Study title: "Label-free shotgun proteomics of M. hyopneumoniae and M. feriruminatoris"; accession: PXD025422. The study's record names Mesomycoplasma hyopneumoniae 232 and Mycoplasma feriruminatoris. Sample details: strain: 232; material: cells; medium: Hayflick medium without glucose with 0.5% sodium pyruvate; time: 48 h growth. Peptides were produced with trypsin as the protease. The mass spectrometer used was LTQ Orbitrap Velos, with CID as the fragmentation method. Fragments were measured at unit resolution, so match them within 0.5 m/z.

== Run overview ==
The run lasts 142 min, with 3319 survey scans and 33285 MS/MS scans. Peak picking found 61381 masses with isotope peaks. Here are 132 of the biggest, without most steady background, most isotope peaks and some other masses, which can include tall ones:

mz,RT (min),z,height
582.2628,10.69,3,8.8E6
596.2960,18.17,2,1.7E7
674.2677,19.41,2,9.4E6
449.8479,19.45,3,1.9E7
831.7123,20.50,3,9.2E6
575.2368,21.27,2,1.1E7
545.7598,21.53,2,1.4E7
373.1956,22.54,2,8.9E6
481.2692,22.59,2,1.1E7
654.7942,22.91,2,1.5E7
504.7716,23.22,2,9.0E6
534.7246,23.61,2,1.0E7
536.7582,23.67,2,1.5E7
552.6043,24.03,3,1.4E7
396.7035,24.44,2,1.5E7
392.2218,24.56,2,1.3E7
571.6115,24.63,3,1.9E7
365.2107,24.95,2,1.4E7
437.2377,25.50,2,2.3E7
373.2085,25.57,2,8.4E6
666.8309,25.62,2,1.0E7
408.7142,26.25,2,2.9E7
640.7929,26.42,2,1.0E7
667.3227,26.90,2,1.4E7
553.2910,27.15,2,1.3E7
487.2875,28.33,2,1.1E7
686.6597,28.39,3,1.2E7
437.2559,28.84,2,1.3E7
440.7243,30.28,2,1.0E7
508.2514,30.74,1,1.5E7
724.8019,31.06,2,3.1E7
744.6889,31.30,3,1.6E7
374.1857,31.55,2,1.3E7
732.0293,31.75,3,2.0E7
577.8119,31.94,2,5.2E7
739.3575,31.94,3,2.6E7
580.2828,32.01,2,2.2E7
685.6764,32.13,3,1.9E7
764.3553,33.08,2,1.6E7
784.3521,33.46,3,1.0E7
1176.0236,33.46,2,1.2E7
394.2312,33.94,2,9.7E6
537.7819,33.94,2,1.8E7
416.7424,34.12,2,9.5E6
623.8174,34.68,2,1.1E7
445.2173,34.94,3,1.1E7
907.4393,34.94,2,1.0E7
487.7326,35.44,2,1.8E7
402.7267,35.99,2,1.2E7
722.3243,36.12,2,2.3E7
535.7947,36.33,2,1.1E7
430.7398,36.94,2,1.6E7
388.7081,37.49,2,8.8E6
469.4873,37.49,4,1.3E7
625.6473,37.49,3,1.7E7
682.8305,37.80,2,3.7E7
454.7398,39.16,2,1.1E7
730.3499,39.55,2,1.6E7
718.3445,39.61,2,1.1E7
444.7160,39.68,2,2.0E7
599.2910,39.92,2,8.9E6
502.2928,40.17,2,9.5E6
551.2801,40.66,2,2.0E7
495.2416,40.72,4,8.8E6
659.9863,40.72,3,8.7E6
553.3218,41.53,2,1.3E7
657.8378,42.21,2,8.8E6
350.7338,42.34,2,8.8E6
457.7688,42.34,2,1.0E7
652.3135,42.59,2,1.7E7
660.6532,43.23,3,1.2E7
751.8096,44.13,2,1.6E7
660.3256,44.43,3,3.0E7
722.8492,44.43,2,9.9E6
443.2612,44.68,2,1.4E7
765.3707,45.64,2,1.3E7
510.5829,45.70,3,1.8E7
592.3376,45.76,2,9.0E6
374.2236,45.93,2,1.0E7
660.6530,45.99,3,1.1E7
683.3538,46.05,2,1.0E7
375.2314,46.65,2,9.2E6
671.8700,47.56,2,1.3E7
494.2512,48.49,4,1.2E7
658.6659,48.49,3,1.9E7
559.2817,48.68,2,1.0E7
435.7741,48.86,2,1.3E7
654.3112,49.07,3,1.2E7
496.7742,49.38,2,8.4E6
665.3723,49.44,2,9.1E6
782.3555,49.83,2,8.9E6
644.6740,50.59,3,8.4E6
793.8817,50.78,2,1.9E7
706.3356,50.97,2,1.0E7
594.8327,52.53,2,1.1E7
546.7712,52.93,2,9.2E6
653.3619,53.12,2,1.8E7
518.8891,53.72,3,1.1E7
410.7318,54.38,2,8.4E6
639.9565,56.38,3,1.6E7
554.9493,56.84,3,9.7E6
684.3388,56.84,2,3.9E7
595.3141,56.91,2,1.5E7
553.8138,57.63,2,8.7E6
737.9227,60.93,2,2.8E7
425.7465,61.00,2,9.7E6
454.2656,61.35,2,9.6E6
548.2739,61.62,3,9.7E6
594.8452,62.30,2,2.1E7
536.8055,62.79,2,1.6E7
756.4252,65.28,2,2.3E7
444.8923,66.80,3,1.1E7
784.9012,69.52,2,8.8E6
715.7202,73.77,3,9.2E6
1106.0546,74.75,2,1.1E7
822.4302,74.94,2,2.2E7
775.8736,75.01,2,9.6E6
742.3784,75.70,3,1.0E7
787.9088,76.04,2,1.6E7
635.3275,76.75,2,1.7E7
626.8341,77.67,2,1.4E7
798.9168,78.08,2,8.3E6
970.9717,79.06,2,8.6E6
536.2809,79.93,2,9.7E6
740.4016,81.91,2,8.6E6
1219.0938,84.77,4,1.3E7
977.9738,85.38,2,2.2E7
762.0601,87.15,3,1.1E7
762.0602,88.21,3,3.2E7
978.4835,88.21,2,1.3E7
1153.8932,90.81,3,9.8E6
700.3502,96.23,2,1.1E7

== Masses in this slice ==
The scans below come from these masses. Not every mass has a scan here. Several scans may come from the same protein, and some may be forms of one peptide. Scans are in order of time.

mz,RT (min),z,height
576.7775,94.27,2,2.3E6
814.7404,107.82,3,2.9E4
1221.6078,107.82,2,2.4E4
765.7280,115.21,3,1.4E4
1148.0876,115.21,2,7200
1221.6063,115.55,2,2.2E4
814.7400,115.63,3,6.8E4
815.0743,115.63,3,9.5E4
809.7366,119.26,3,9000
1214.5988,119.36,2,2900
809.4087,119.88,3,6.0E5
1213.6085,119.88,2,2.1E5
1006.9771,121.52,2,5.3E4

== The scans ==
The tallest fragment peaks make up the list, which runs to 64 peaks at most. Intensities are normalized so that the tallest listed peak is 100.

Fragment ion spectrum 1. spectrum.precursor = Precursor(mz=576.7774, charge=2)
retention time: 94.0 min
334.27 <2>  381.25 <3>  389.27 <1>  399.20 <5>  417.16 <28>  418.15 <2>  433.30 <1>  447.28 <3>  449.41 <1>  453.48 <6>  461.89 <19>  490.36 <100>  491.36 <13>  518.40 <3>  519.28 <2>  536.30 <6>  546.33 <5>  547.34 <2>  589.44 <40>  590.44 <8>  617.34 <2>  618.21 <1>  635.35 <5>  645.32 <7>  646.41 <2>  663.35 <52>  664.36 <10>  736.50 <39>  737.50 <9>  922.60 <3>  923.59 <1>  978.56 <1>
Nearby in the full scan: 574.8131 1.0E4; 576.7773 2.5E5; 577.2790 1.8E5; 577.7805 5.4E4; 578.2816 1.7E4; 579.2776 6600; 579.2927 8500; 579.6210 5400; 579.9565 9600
Top candidate: DDWFVPAFR
Posterior probability: 0.99
Peaks accounted for:
490.36  y4+
589.44  y5+
736.50  y6+
922.60  y7+
461.89  y7++
417.16  b3+
663.35  b5+
978.56  b8+
399.20  b3-H2O+
546.33  b4-H2O+
645.32  b5-H2O+
536.30  a4+
635.35  a5+
418.15  b3+ iso1
491.36  y4+ iso1
547.34  b4-H2O+ iso1
590.44  y5+ iso1
646.41  b5-H2O+ iso1
664.36  b5+ iso1
737.50  y6+ iso1
923.59  y7+ iso1

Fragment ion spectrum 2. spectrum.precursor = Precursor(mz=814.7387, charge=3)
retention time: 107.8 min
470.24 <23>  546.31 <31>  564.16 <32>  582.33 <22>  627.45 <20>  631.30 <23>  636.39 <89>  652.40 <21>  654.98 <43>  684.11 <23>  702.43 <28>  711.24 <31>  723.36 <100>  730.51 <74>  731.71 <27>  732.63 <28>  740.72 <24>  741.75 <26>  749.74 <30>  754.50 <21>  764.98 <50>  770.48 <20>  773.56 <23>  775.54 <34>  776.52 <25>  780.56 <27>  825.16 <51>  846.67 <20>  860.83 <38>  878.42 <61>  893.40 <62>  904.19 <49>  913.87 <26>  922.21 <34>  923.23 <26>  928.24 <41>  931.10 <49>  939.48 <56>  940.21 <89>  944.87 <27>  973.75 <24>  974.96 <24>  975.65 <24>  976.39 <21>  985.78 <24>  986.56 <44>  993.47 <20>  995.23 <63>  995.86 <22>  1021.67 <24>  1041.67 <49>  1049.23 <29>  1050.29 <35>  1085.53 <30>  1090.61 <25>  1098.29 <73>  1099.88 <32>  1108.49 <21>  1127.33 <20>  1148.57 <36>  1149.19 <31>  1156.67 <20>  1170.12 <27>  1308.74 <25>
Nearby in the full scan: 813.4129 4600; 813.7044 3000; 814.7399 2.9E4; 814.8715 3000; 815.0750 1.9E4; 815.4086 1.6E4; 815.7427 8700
Top candidate: MLTFAPNFGEEALQVASGM(ox)ALTK
Posterior probability: 0.99
Peaks accounted for:
636.39  y6+
723.36  y7+
893.40  y9+
1021.67  y10+
732.63  y14++
940.21  y18++
975.65  y19++
1049.23  y20++
1099.88  y21++
564.16  b5+
922.21  b8+
1108.49  b10+
1308.74  b12+
654.98  b12++
711.24  b13++
775.54  b14++
825.16  b15++
860.83  b16++
904.19  b17++
1041.67  b20++
1098.29  b21++
1148.57  b22++
702.43  b13-H2O++
1090.61  y21-H2O++ or b10-H2O+
923.23  b8+ iso1

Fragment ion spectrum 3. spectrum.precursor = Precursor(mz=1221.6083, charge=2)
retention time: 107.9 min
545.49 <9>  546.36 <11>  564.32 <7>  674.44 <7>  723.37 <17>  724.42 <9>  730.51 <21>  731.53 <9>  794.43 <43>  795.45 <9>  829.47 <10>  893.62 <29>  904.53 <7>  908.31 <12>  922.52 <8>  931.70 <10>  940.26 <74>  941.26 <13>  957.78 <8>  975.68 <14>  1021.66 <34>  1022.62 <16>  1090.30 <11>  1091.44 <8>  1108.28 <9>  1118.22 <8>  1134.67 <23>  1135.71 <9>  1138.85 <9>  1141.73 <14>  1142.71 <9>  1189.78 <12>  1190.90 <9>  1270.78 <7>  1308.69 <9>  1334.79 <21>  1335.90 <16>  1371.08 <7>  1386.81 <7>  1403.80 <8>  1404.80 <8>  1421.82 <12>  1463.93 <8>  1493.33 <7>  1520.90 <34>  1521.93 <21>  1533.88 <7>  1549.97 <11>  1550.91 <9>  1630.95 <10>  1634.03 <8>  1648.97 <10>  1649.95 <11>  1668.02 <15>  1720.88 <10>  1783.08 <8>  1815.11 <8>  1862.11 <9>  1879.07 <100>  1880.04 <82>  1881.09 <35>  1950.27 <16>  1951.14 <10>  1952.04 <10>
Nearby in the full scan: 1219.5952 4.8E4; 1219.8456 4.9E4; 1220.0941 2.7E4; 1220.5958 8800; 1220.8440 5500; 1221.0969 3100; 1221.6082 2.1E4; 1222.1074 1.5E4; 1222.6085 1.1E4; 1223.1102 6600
Same neutral mass as scan 2, in a different charge state and at about the same time. Recurring here: that scan's b5+, b8+, b12+, y7+, y9+, y10+, y18++ and y19++.
Top candidate: MLTFAPNFGEEALQVASGM(ox)ALTK
Posterior probability: 0.99
Peaks accounted for:
723.37  y7+
794.43  y8+
893.62  y9+
1021.66  y10+
1134.67  y11+
1334.79  y13+
1463.93  y14+
1520.90  y15+
1668.02  y16+
1879.07  y18+
940.26  y18++
975.68  y19++
564.32  b5+
922.52  b8+
1308.69  b12+
1421.82  b13+
1549.97  b14+
1648.97  b15+
1649.95  y16-H2O+
1862.11  y18-NH3+
546.36  b5-H2O+
904.53  b8-H2O+
1403.80  b13-H2O+
1404.80  b13-NH3+
1630.95  b15-H2O+
724.42  y7+ iso1
795.45  y8+ iso1
1022.62  y10+ iso1
1135.71  y11+ iso1
1335.90  y13+ iso1
1521.93  y15+ iso1
1550.91  b14+ iso1
1880.04  y18+ iso1

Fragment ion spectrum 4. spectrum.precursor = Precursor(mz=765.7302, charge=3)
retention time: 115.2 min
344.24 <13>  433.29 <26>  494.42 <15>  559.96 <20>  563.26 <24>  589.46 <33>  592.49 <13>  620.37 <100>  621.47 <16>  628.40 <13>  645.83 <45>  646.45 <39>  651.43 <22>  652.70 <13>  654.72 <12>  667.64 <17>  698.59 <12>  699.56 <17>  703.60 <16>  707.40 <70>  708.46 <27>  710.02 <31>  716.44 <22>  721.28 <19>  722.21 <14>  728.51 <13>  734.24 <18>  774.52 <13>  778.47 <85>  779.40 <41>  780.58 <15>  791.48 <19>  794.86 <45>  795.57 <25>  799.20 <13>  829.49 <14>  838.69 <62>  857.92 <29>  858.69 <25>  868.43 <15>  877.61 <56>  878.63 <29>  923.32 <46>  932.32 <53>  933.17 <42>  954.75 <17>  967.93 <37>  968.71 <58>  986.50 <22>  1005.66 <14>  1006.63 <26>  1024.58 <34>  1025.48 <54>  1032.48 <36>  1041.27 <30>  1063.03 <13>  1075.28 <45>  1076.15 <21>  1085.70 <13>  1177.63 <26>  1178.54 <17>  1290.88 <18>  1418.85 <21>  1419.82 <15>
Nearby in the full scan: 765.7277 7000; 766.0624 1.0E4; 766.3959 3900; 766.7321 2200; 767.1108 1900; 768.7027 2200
Top candidate: LTFAPNFGEEALQVASGMALTK
Posterior probability: 0.99
Peaks accounted for:
563.26  y5+
620.37  y6+
707.40  y7+
778.47  y8+
877.61  y9+
1005.66  y10+
559.96  y11++
1041.27  y20++
433.29  b4+
791.48  b7+
1177.63  b11+
589.46  b11++
645.83  b12++
1418.85  b13+
710.02  b13++
794.86  b15++
838.69  b16++
1024.58  b20++
1075.28  b21++
774.52  b7-NH3+
829.49  b16-H2O++
857.92  b17-H2O++
344.24  b3-H2O+ or y3-NH3+
932.32  y18++ or b18++
967.93  b19++ or y19++
621.47  y6+ iso1
708.46  y7+ iso1
779.40  y8+ iso1
878.63  y9+ iso1
1178.54  b11+ iso1
1419.82  b13+ iso1

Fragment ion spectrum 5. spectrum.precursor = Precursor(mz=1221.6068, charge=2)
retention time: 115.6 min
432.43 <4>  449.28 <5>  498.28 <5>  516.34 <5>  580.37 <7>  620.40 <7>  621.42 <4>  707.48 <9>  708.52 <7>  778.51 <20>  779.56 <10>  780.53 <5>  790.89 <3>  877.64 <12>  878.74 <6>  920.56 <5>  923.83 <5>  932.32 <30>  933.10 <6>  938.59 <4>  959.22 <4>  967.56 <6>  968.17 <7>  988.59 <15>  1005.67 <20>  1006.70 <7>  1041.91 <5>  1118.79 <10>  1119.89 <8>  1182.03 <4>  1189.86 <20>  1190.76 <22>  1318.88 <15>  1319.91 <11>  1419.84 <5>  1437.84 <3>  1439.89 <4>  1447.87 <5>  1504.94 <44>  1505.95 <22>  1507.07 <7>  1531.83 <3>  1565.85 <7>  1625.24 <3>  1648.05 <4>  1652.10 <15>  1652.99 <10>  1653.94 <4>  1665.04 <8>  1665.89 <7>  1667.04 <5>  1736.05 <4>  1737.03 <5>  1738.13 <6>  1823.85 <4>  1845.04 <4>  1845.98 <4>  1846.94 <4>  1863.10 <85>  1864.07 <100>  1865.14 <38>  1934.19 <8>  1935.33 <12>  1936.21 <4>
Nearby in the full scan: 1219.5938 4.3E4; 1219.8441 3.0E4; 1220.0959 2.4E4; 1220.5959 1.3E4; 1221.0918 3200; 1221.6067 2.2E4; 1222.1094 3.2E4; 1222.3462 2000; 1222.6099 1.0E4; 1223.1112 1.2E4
Relative to scan 4, this peptide measures about 147.03 Da heavier. Shared peaks include that scan's y6+, y7+, y8+, y9+ and y10+. Moved by the same mass: scan 4's b4+ to 580.37 (b5+ here), b7+ to 938.59 (b8+ here), b13+ to 1565.85 (b14+ here).
Top candidate: M(ox)LTFAPNFGEEALQVASGMALTK
Posterior probability: 0.99
Peaks accounted for:
432.43  y4+
620.40  y6+
707.48  y7+
778.51  y8+
877.64  y9+
1005.67  y10+
1118.79  y11+
1189.86  y12+
1318.88  y13+
1447.87  y14+
1504.94  y15+
1652.10  y16+
1863.10  y18+
932.32  y18++
1934.19  y19+
580.37  b5+
938.59  b8+
1437.84  b13+
1565.85  b14+
1665.04  b15+
1736.05  b16+
988.59  y10-NH3+
1845.04  y18-H2O+
920.56  b8-H2O+
1419.84  b13-H2O+
1648.05  b15-NH3+
779.56  y8+ iso1
878.74  y9+ iso1
1006.70  y10+ iso1
1119.89  y11+ iso1
1319.91  y13+ iso1
1505.95  y15+ iso1
1652.99  y16+ iso1
1665.89  b15+ iso1
1737.03  b16+ iso1
1864.07  y18+ iso1
1935.33  y19+ iso1

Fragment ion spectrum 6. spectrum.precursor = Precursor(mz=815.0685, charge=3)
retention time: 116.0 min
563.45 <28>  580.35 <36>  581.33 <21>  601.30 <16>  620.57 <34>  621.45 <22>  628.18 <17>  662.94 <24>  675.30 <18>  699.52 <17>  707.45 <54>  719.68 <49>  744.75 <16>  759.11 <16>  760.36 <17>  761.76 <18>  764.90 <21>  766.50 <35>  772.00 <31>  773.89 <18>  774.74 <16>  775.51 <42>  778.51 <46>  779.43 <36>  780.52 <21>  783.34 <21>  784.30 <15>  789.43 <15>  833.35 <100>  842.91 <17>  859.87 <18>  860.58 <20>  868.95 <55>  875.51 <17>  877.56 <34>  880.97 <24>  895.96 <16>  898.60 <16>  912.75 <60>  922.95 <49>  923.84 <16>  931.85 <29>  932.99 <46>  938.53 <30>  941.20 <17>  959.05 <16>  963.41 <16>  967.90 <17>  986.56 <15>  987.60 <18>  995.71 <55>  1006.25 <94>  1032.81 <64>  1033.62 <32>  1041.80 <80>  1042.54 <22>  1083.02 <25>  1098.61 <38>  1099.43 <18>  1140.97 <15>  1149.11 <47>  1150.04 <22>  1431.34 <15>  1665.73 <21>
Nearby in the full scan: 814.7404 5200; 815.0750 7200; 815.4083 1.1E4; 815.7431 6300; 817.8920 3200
Compared with scan 5, the neutral mass is about 0.98 Da heavier. Recurring here: scan 5's b5+, b8+, y6+, y7+, y8+ and y9+.
Top candidate: M(ox)LTFAPNFGEEALQ(deam)VASGMALTK
Posterior probability: 0.50
Not ruled out: M(ox)LTFAPN(deam)FGEEALQVASGMALTK - 0.20
Positional isomers that this scan does not fully resolve.
Fragments explained for the first candidate:
563.45  y5+
620.57  y6+
707.45  y7+
778.51  y8+
877.56  y9+
1041.80  y20++
580.35  b5+
938.53  b8+
662.94  b12++
719.68  b13++
1665.73  b15+
833.35  b15++
868.95  b16++
912.75  b17++
941.20  b18++
1098.61  b21++
959.05  y19-H2O++

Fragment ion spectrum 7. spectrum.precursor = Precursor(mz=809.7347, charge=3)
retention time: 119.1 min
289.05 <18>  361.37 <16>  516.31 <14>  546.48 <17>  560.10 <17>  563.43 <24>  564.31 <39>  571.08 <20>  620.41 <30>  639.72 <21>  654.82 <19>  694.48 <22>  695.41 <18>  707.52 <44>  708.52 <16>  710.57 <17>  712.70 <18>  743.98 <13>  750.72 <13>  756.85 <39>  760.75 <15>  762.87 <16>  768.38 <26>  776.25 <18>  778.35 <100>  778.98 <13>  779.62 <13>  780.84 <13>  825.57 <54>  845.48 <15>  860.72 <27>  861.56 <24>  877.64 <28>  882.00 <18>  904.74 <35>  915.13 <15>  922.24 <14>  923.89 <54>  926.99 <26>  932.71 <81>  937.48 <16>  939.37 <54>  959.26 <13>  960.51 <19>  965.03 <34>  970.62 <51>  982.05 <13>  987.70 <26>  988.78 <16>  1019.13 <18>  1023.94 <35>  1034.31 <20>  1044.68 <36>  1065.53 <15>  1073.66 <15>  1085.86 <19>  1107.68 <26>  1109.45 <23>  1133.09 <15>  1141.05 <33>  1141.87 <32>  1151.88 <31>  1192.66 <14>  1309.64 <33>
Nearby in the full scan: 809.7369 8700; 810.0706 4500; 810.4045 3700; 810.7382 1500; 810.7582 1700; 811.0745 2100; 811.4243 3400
Against scan 2, the neutral mass is about 15.01 Da lighter. Recurring here: that scan's b5+ and b15++. Moved by the same mass, divided by the ion's charge: that scan's b20++ to 1034.31, b22++ to 1141.05, y18++ to 932.71.
Top candidate: MLTFAPN(deam)FGEEALQVASGMALTK
Posterior probability: 0.85
Peaks accounted for:
361.37  y3+
563.43  y5+
620.41  y6+
707.52  y7+
778.35  y8+
877.64  y9+
560.10  y11++
932.71  y18++
564.31  b5+
1109.45  b10+
1309.64  b12+
825.57  b15++
904.74  b17++
1034.31  b20++
1141.05  b22++
776.25  b14++ or b7+
708.52  y7+ iso1

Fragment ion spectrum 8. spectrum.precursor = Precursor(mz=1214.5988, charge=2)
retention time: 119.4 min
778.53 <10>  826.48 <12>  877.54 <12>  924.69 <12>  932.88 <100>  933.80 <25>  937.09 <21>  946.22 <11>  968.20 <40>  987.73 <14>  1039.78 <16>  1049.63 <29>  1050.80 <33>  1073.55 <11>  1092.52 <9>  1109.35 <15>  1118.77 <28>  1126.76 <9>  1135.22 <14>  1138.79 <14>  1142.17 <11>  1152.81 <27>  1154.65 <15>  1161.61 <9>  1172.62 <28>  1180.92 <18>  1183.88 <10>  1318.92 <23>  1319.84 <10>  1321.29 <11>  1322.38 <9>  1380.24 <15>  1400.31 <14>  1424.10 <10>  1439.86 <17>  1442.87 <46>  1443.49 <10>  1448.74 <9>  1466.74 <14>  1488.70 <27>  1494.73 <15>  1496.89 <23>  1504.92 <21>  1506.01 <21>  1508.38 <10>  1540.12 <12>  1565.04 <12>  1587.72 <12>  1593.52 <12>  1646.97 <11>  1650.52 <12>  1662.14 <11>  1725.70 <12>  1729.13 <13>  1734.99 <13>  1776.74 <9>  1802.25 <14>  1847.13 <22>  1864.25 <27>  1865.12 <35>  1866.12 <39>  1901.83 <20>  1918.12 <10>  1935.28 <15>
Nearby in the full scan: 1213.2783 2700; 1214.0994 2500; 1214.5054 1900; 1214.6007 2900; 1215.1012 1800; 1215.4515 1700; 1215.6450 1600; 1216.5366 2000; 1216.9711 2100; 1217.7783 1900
Relative to scan 7, the neutral mass is about 1.00 Da heavier. The peaks in common include that scan's y8+, y9+ and y18++.
Top candidate: MLTFAPN(deam)FGEEALQ(deam)VASGMALTK
Posterior probability: 0.55
Not ruled out: MLTFAPN(deam)FGEEALQVASGMALTK via the M+1 peak - 0.10
The 1 Da shift has two readings: isotope or deamidation.
Fragments explained for the first candidate:
778.53  y8+
877.54  y9+
1448.74  y14+
1506.01  y15+
1865.12  y18+
932.88  y18++
1847.13  y18-H2O+
1918.12  y19-H2O+

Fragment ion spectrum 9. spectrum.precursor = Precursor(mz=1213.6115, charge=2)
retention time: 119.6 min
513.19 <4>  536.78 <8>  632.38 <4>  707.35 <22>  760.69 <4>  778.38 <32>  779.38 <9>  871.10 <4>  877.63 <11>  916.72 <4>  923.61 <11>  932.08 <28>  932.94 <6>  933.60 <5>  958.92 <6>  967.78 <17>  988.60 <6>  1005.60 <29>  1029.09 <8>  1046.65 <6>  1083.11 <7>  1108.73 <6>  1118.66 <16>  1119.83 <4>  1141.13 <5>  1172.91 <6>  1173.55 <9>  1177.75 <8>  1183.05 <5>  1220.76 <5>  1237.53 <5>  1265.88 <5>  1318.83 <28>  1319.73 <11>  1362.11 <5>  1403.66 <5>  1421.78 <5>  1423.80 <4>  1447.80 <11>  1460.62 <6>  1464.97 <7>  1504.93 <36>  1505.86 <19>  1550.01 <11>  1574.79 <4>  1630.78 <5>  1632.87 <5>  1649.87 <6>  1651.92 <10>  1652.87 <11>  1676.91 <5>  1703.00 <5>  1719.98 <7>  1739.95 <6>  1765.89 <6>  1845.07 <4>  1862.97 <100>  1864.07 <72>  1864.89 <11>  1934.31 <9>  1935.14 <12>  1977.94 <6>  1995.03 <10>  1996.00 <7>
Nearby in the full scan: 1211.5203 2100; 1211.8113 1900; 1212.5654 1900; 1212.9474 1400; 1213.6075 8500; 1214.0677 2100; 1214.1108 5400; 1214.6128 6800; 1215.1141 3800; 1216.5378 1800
Against scan 7, the neutral mass is about 0.97 Da lighter. Shared peaks include scan 7's y7+, y8+ and y9+.
Top candidate: MLTFAPNFGEEALQVASGMALTK
Posterior probability: 0.99
Peaks accounted for:
707.35  y7+
778.38  y8+
877.63  y9+
1005.60  y10+
1118.66  y11+
1318.83  y13+
1447.80  y14+
1504.93  y15+
1651.92  y16+
1765.89  y17+
1862.97  y18+
932.08  y18++
1934.31  y19+
967.78  y19++
1108.73  b10+
1237.53  b11+
1421.78  b13+
1550.01  b14+
1719.98  b16+
1995.03  b19+
988.60  y10-NH3+
1845.07  y18-H2O+
1220.76  b11-NH3+
1403.66  b13-H2O+
1630.78  b15-H2O+
1703.00  b16-NH3+
1977.94  b19-NH3+
779.38  y8+ iso1
1119.83  y11+ iso1
1319.73  y13+ iso1
1505.86  y15+ iso1
1652.87  y16+ iso1
1935.14  y19+ iso1
1996.00  b19+ iso1

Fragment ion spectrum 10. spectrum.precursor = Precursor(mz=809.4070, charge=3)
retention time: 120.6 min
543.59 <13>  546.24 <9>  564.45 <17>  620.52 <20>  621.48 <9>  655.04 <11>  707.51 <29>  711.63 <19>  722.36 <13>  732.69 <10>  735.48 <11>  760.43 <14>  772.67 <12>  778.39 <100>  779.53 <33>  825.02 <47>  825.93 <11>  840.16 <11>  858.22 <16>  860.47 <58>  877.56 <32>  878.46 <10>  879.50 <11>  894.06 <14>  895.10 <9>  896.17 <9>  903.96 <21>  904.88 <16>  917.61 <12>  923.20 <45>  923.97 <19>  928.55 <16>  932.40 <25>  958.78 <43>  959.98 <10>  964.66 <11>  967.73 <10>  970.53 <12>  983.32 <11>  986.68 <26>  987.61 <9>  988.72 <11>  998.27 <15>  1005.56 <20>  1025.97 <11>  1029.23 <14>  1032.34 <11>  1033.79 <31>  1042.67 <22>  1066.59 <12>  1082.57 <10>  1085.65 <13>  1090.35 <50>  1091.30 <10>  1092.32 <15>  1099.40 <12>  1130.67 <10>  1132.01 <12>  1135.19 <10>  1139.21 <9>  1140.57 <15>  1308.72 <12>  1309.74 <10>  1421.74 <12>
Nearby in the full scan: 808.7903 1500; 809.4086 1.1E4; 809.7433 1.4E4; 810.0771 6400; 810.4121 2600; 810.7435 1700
The same neutral mass as scan 9, at another charge. The peaks in common include scan 9's b13+, y7+, y8+, y9+, y10+ and y19++.
Top candidate: MLTFAPNFGEEALQVASGMALTK
Posterior probability: 0.90
Peaks accounted for:
620.52  y6+
707.51  y7+
778.39  y8+
877.56  y9+
1005.56  y10+
967.73  y19++
564.45  b5+
1308.72  b12+
655.04  b12++
1421.74  b13+
711.63  b13++
825.02  b15++
860.47  b16++
903.96  b17++
998.27  b19++
1033.79  b20++
1090.35  b21++
1140.57  b22++
958.78  y19-H2O++
932.40  y18++ or b18++
621.48  y6+ iso1
779.53  y8+ iso1
878.46  y9+ iso1
1309.74  b12+ iso1

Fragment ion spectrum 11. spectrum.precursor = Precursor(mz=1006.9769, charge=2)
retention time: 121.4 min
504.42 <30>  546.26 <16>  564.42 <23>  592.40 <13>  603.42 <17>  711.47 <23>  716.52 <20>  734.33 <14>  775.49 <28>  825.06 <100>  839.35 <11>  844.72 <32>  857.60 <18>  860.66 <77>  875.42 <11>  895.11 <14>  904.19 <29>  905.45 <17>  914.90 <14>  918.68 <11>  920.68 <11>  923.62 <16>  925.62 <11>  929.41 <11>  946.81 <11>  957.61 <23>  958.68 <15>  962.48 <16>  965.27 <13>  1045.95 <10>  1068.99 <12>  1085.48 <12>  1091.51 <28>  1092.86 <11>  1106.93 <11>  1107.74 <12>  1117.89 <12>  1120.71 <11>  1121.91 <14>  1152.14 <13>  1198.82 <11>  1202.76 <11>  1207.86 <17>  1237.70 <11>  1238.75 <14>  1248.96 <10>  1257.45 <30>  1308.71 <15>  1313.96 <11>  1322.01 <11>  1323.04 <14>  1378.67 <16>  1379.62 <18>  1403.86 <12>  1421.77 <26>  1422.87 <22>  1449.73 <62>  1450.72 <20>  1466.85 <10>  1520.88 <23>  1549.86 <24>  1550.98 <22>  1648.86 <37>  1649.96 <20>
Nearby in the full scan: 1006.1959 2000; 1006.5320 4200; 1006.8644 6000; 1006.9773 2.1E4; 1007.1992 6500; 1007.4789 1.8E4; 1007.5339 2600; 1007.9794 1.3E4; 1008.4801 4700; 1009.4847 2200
Against scan 10, the neutral mass is about 413.26 Da lighter. Shared peaks include that scan's b5+, b12+ and b13+. Moved by the same mass: scan 10's y10+ to 592.40 (y6+ here).
Top candidate: MLTFAPNFGEEALQVASGM
Posterior probability: 0.99
Peaks accounted for:
592.40  y6+
1091.51  y11+
1238.75  y12+
1449.73  y14+
1520.88  y15+
564.42  b5+
775.49  b7+
1237.70  b11+
1308.71  b12+
1421.77  b13+
1549.86  b14+
1648.86  b15+
546.26  b5-H2O+
962.48  b9-NH3+
905.45  y9+ or b8-NH3+
1422.87  b13+ iso1
1450.72  y14+ iso1
1550.98  b14+ iso1
1649.96  b15+ iso1

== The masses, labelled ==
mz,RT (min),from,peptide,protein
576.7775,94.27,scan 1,DDWFVPAFR,pdhA
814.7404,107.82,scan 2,MLTFAPNFGEEALQVASGM(ox)ALTK,pdhA
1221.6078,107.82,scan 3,MLTFAPNFGEEALQVASGM(ox)ALTK,pdhA
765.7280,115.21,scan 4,LTFAPNFGEEALQVASGMALTK,pdhA
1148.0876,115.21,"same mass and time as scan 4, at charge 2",LTFAPNFGEEALQVASGMALTK,pdhA
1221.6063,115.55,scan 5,M(ox)LTFAPNFGEEALQVASGMALTK,pdhA
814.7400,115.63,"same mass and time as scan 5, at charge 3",M(ox)LTFAPNFGEEALQVASGMALTK,pdhA
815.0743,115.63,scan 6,M(ox)LTFAPNFGEEALQ(deam)VASGMALTK (uncertain),"pdhA, if the peptide is right"
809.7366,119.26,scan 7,MLTFAPN(deam)FGEEALQVASGMALTK,pdhA
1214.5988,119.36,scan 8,MLTFAPN(deam)FGEEALQ(deam)VASGMALTK (uncertain),"pdhA, if the peptide is right"
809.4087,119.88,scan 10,MLTFAPNFGEEALQVASGMALTK,pdhA
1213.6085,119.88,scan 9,MLTFAPNFGEEALQVASGMALTK,pdhA
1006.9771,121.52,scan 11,MLTFAPNFGEEALQVASGM,pdhA

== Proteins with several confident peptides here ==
- Scans 1, 2, 3, 4, 5, 7, 9, 10 and 11: 4 peptides of Pyruvate dehydrogenase E1 component subunit alpha (pdhA, Q601D7, Mesomycoplasma hyopneumoniae). These scans cover residues 77-108 of its 374 residues. Scans 6 and 8 may belong here too.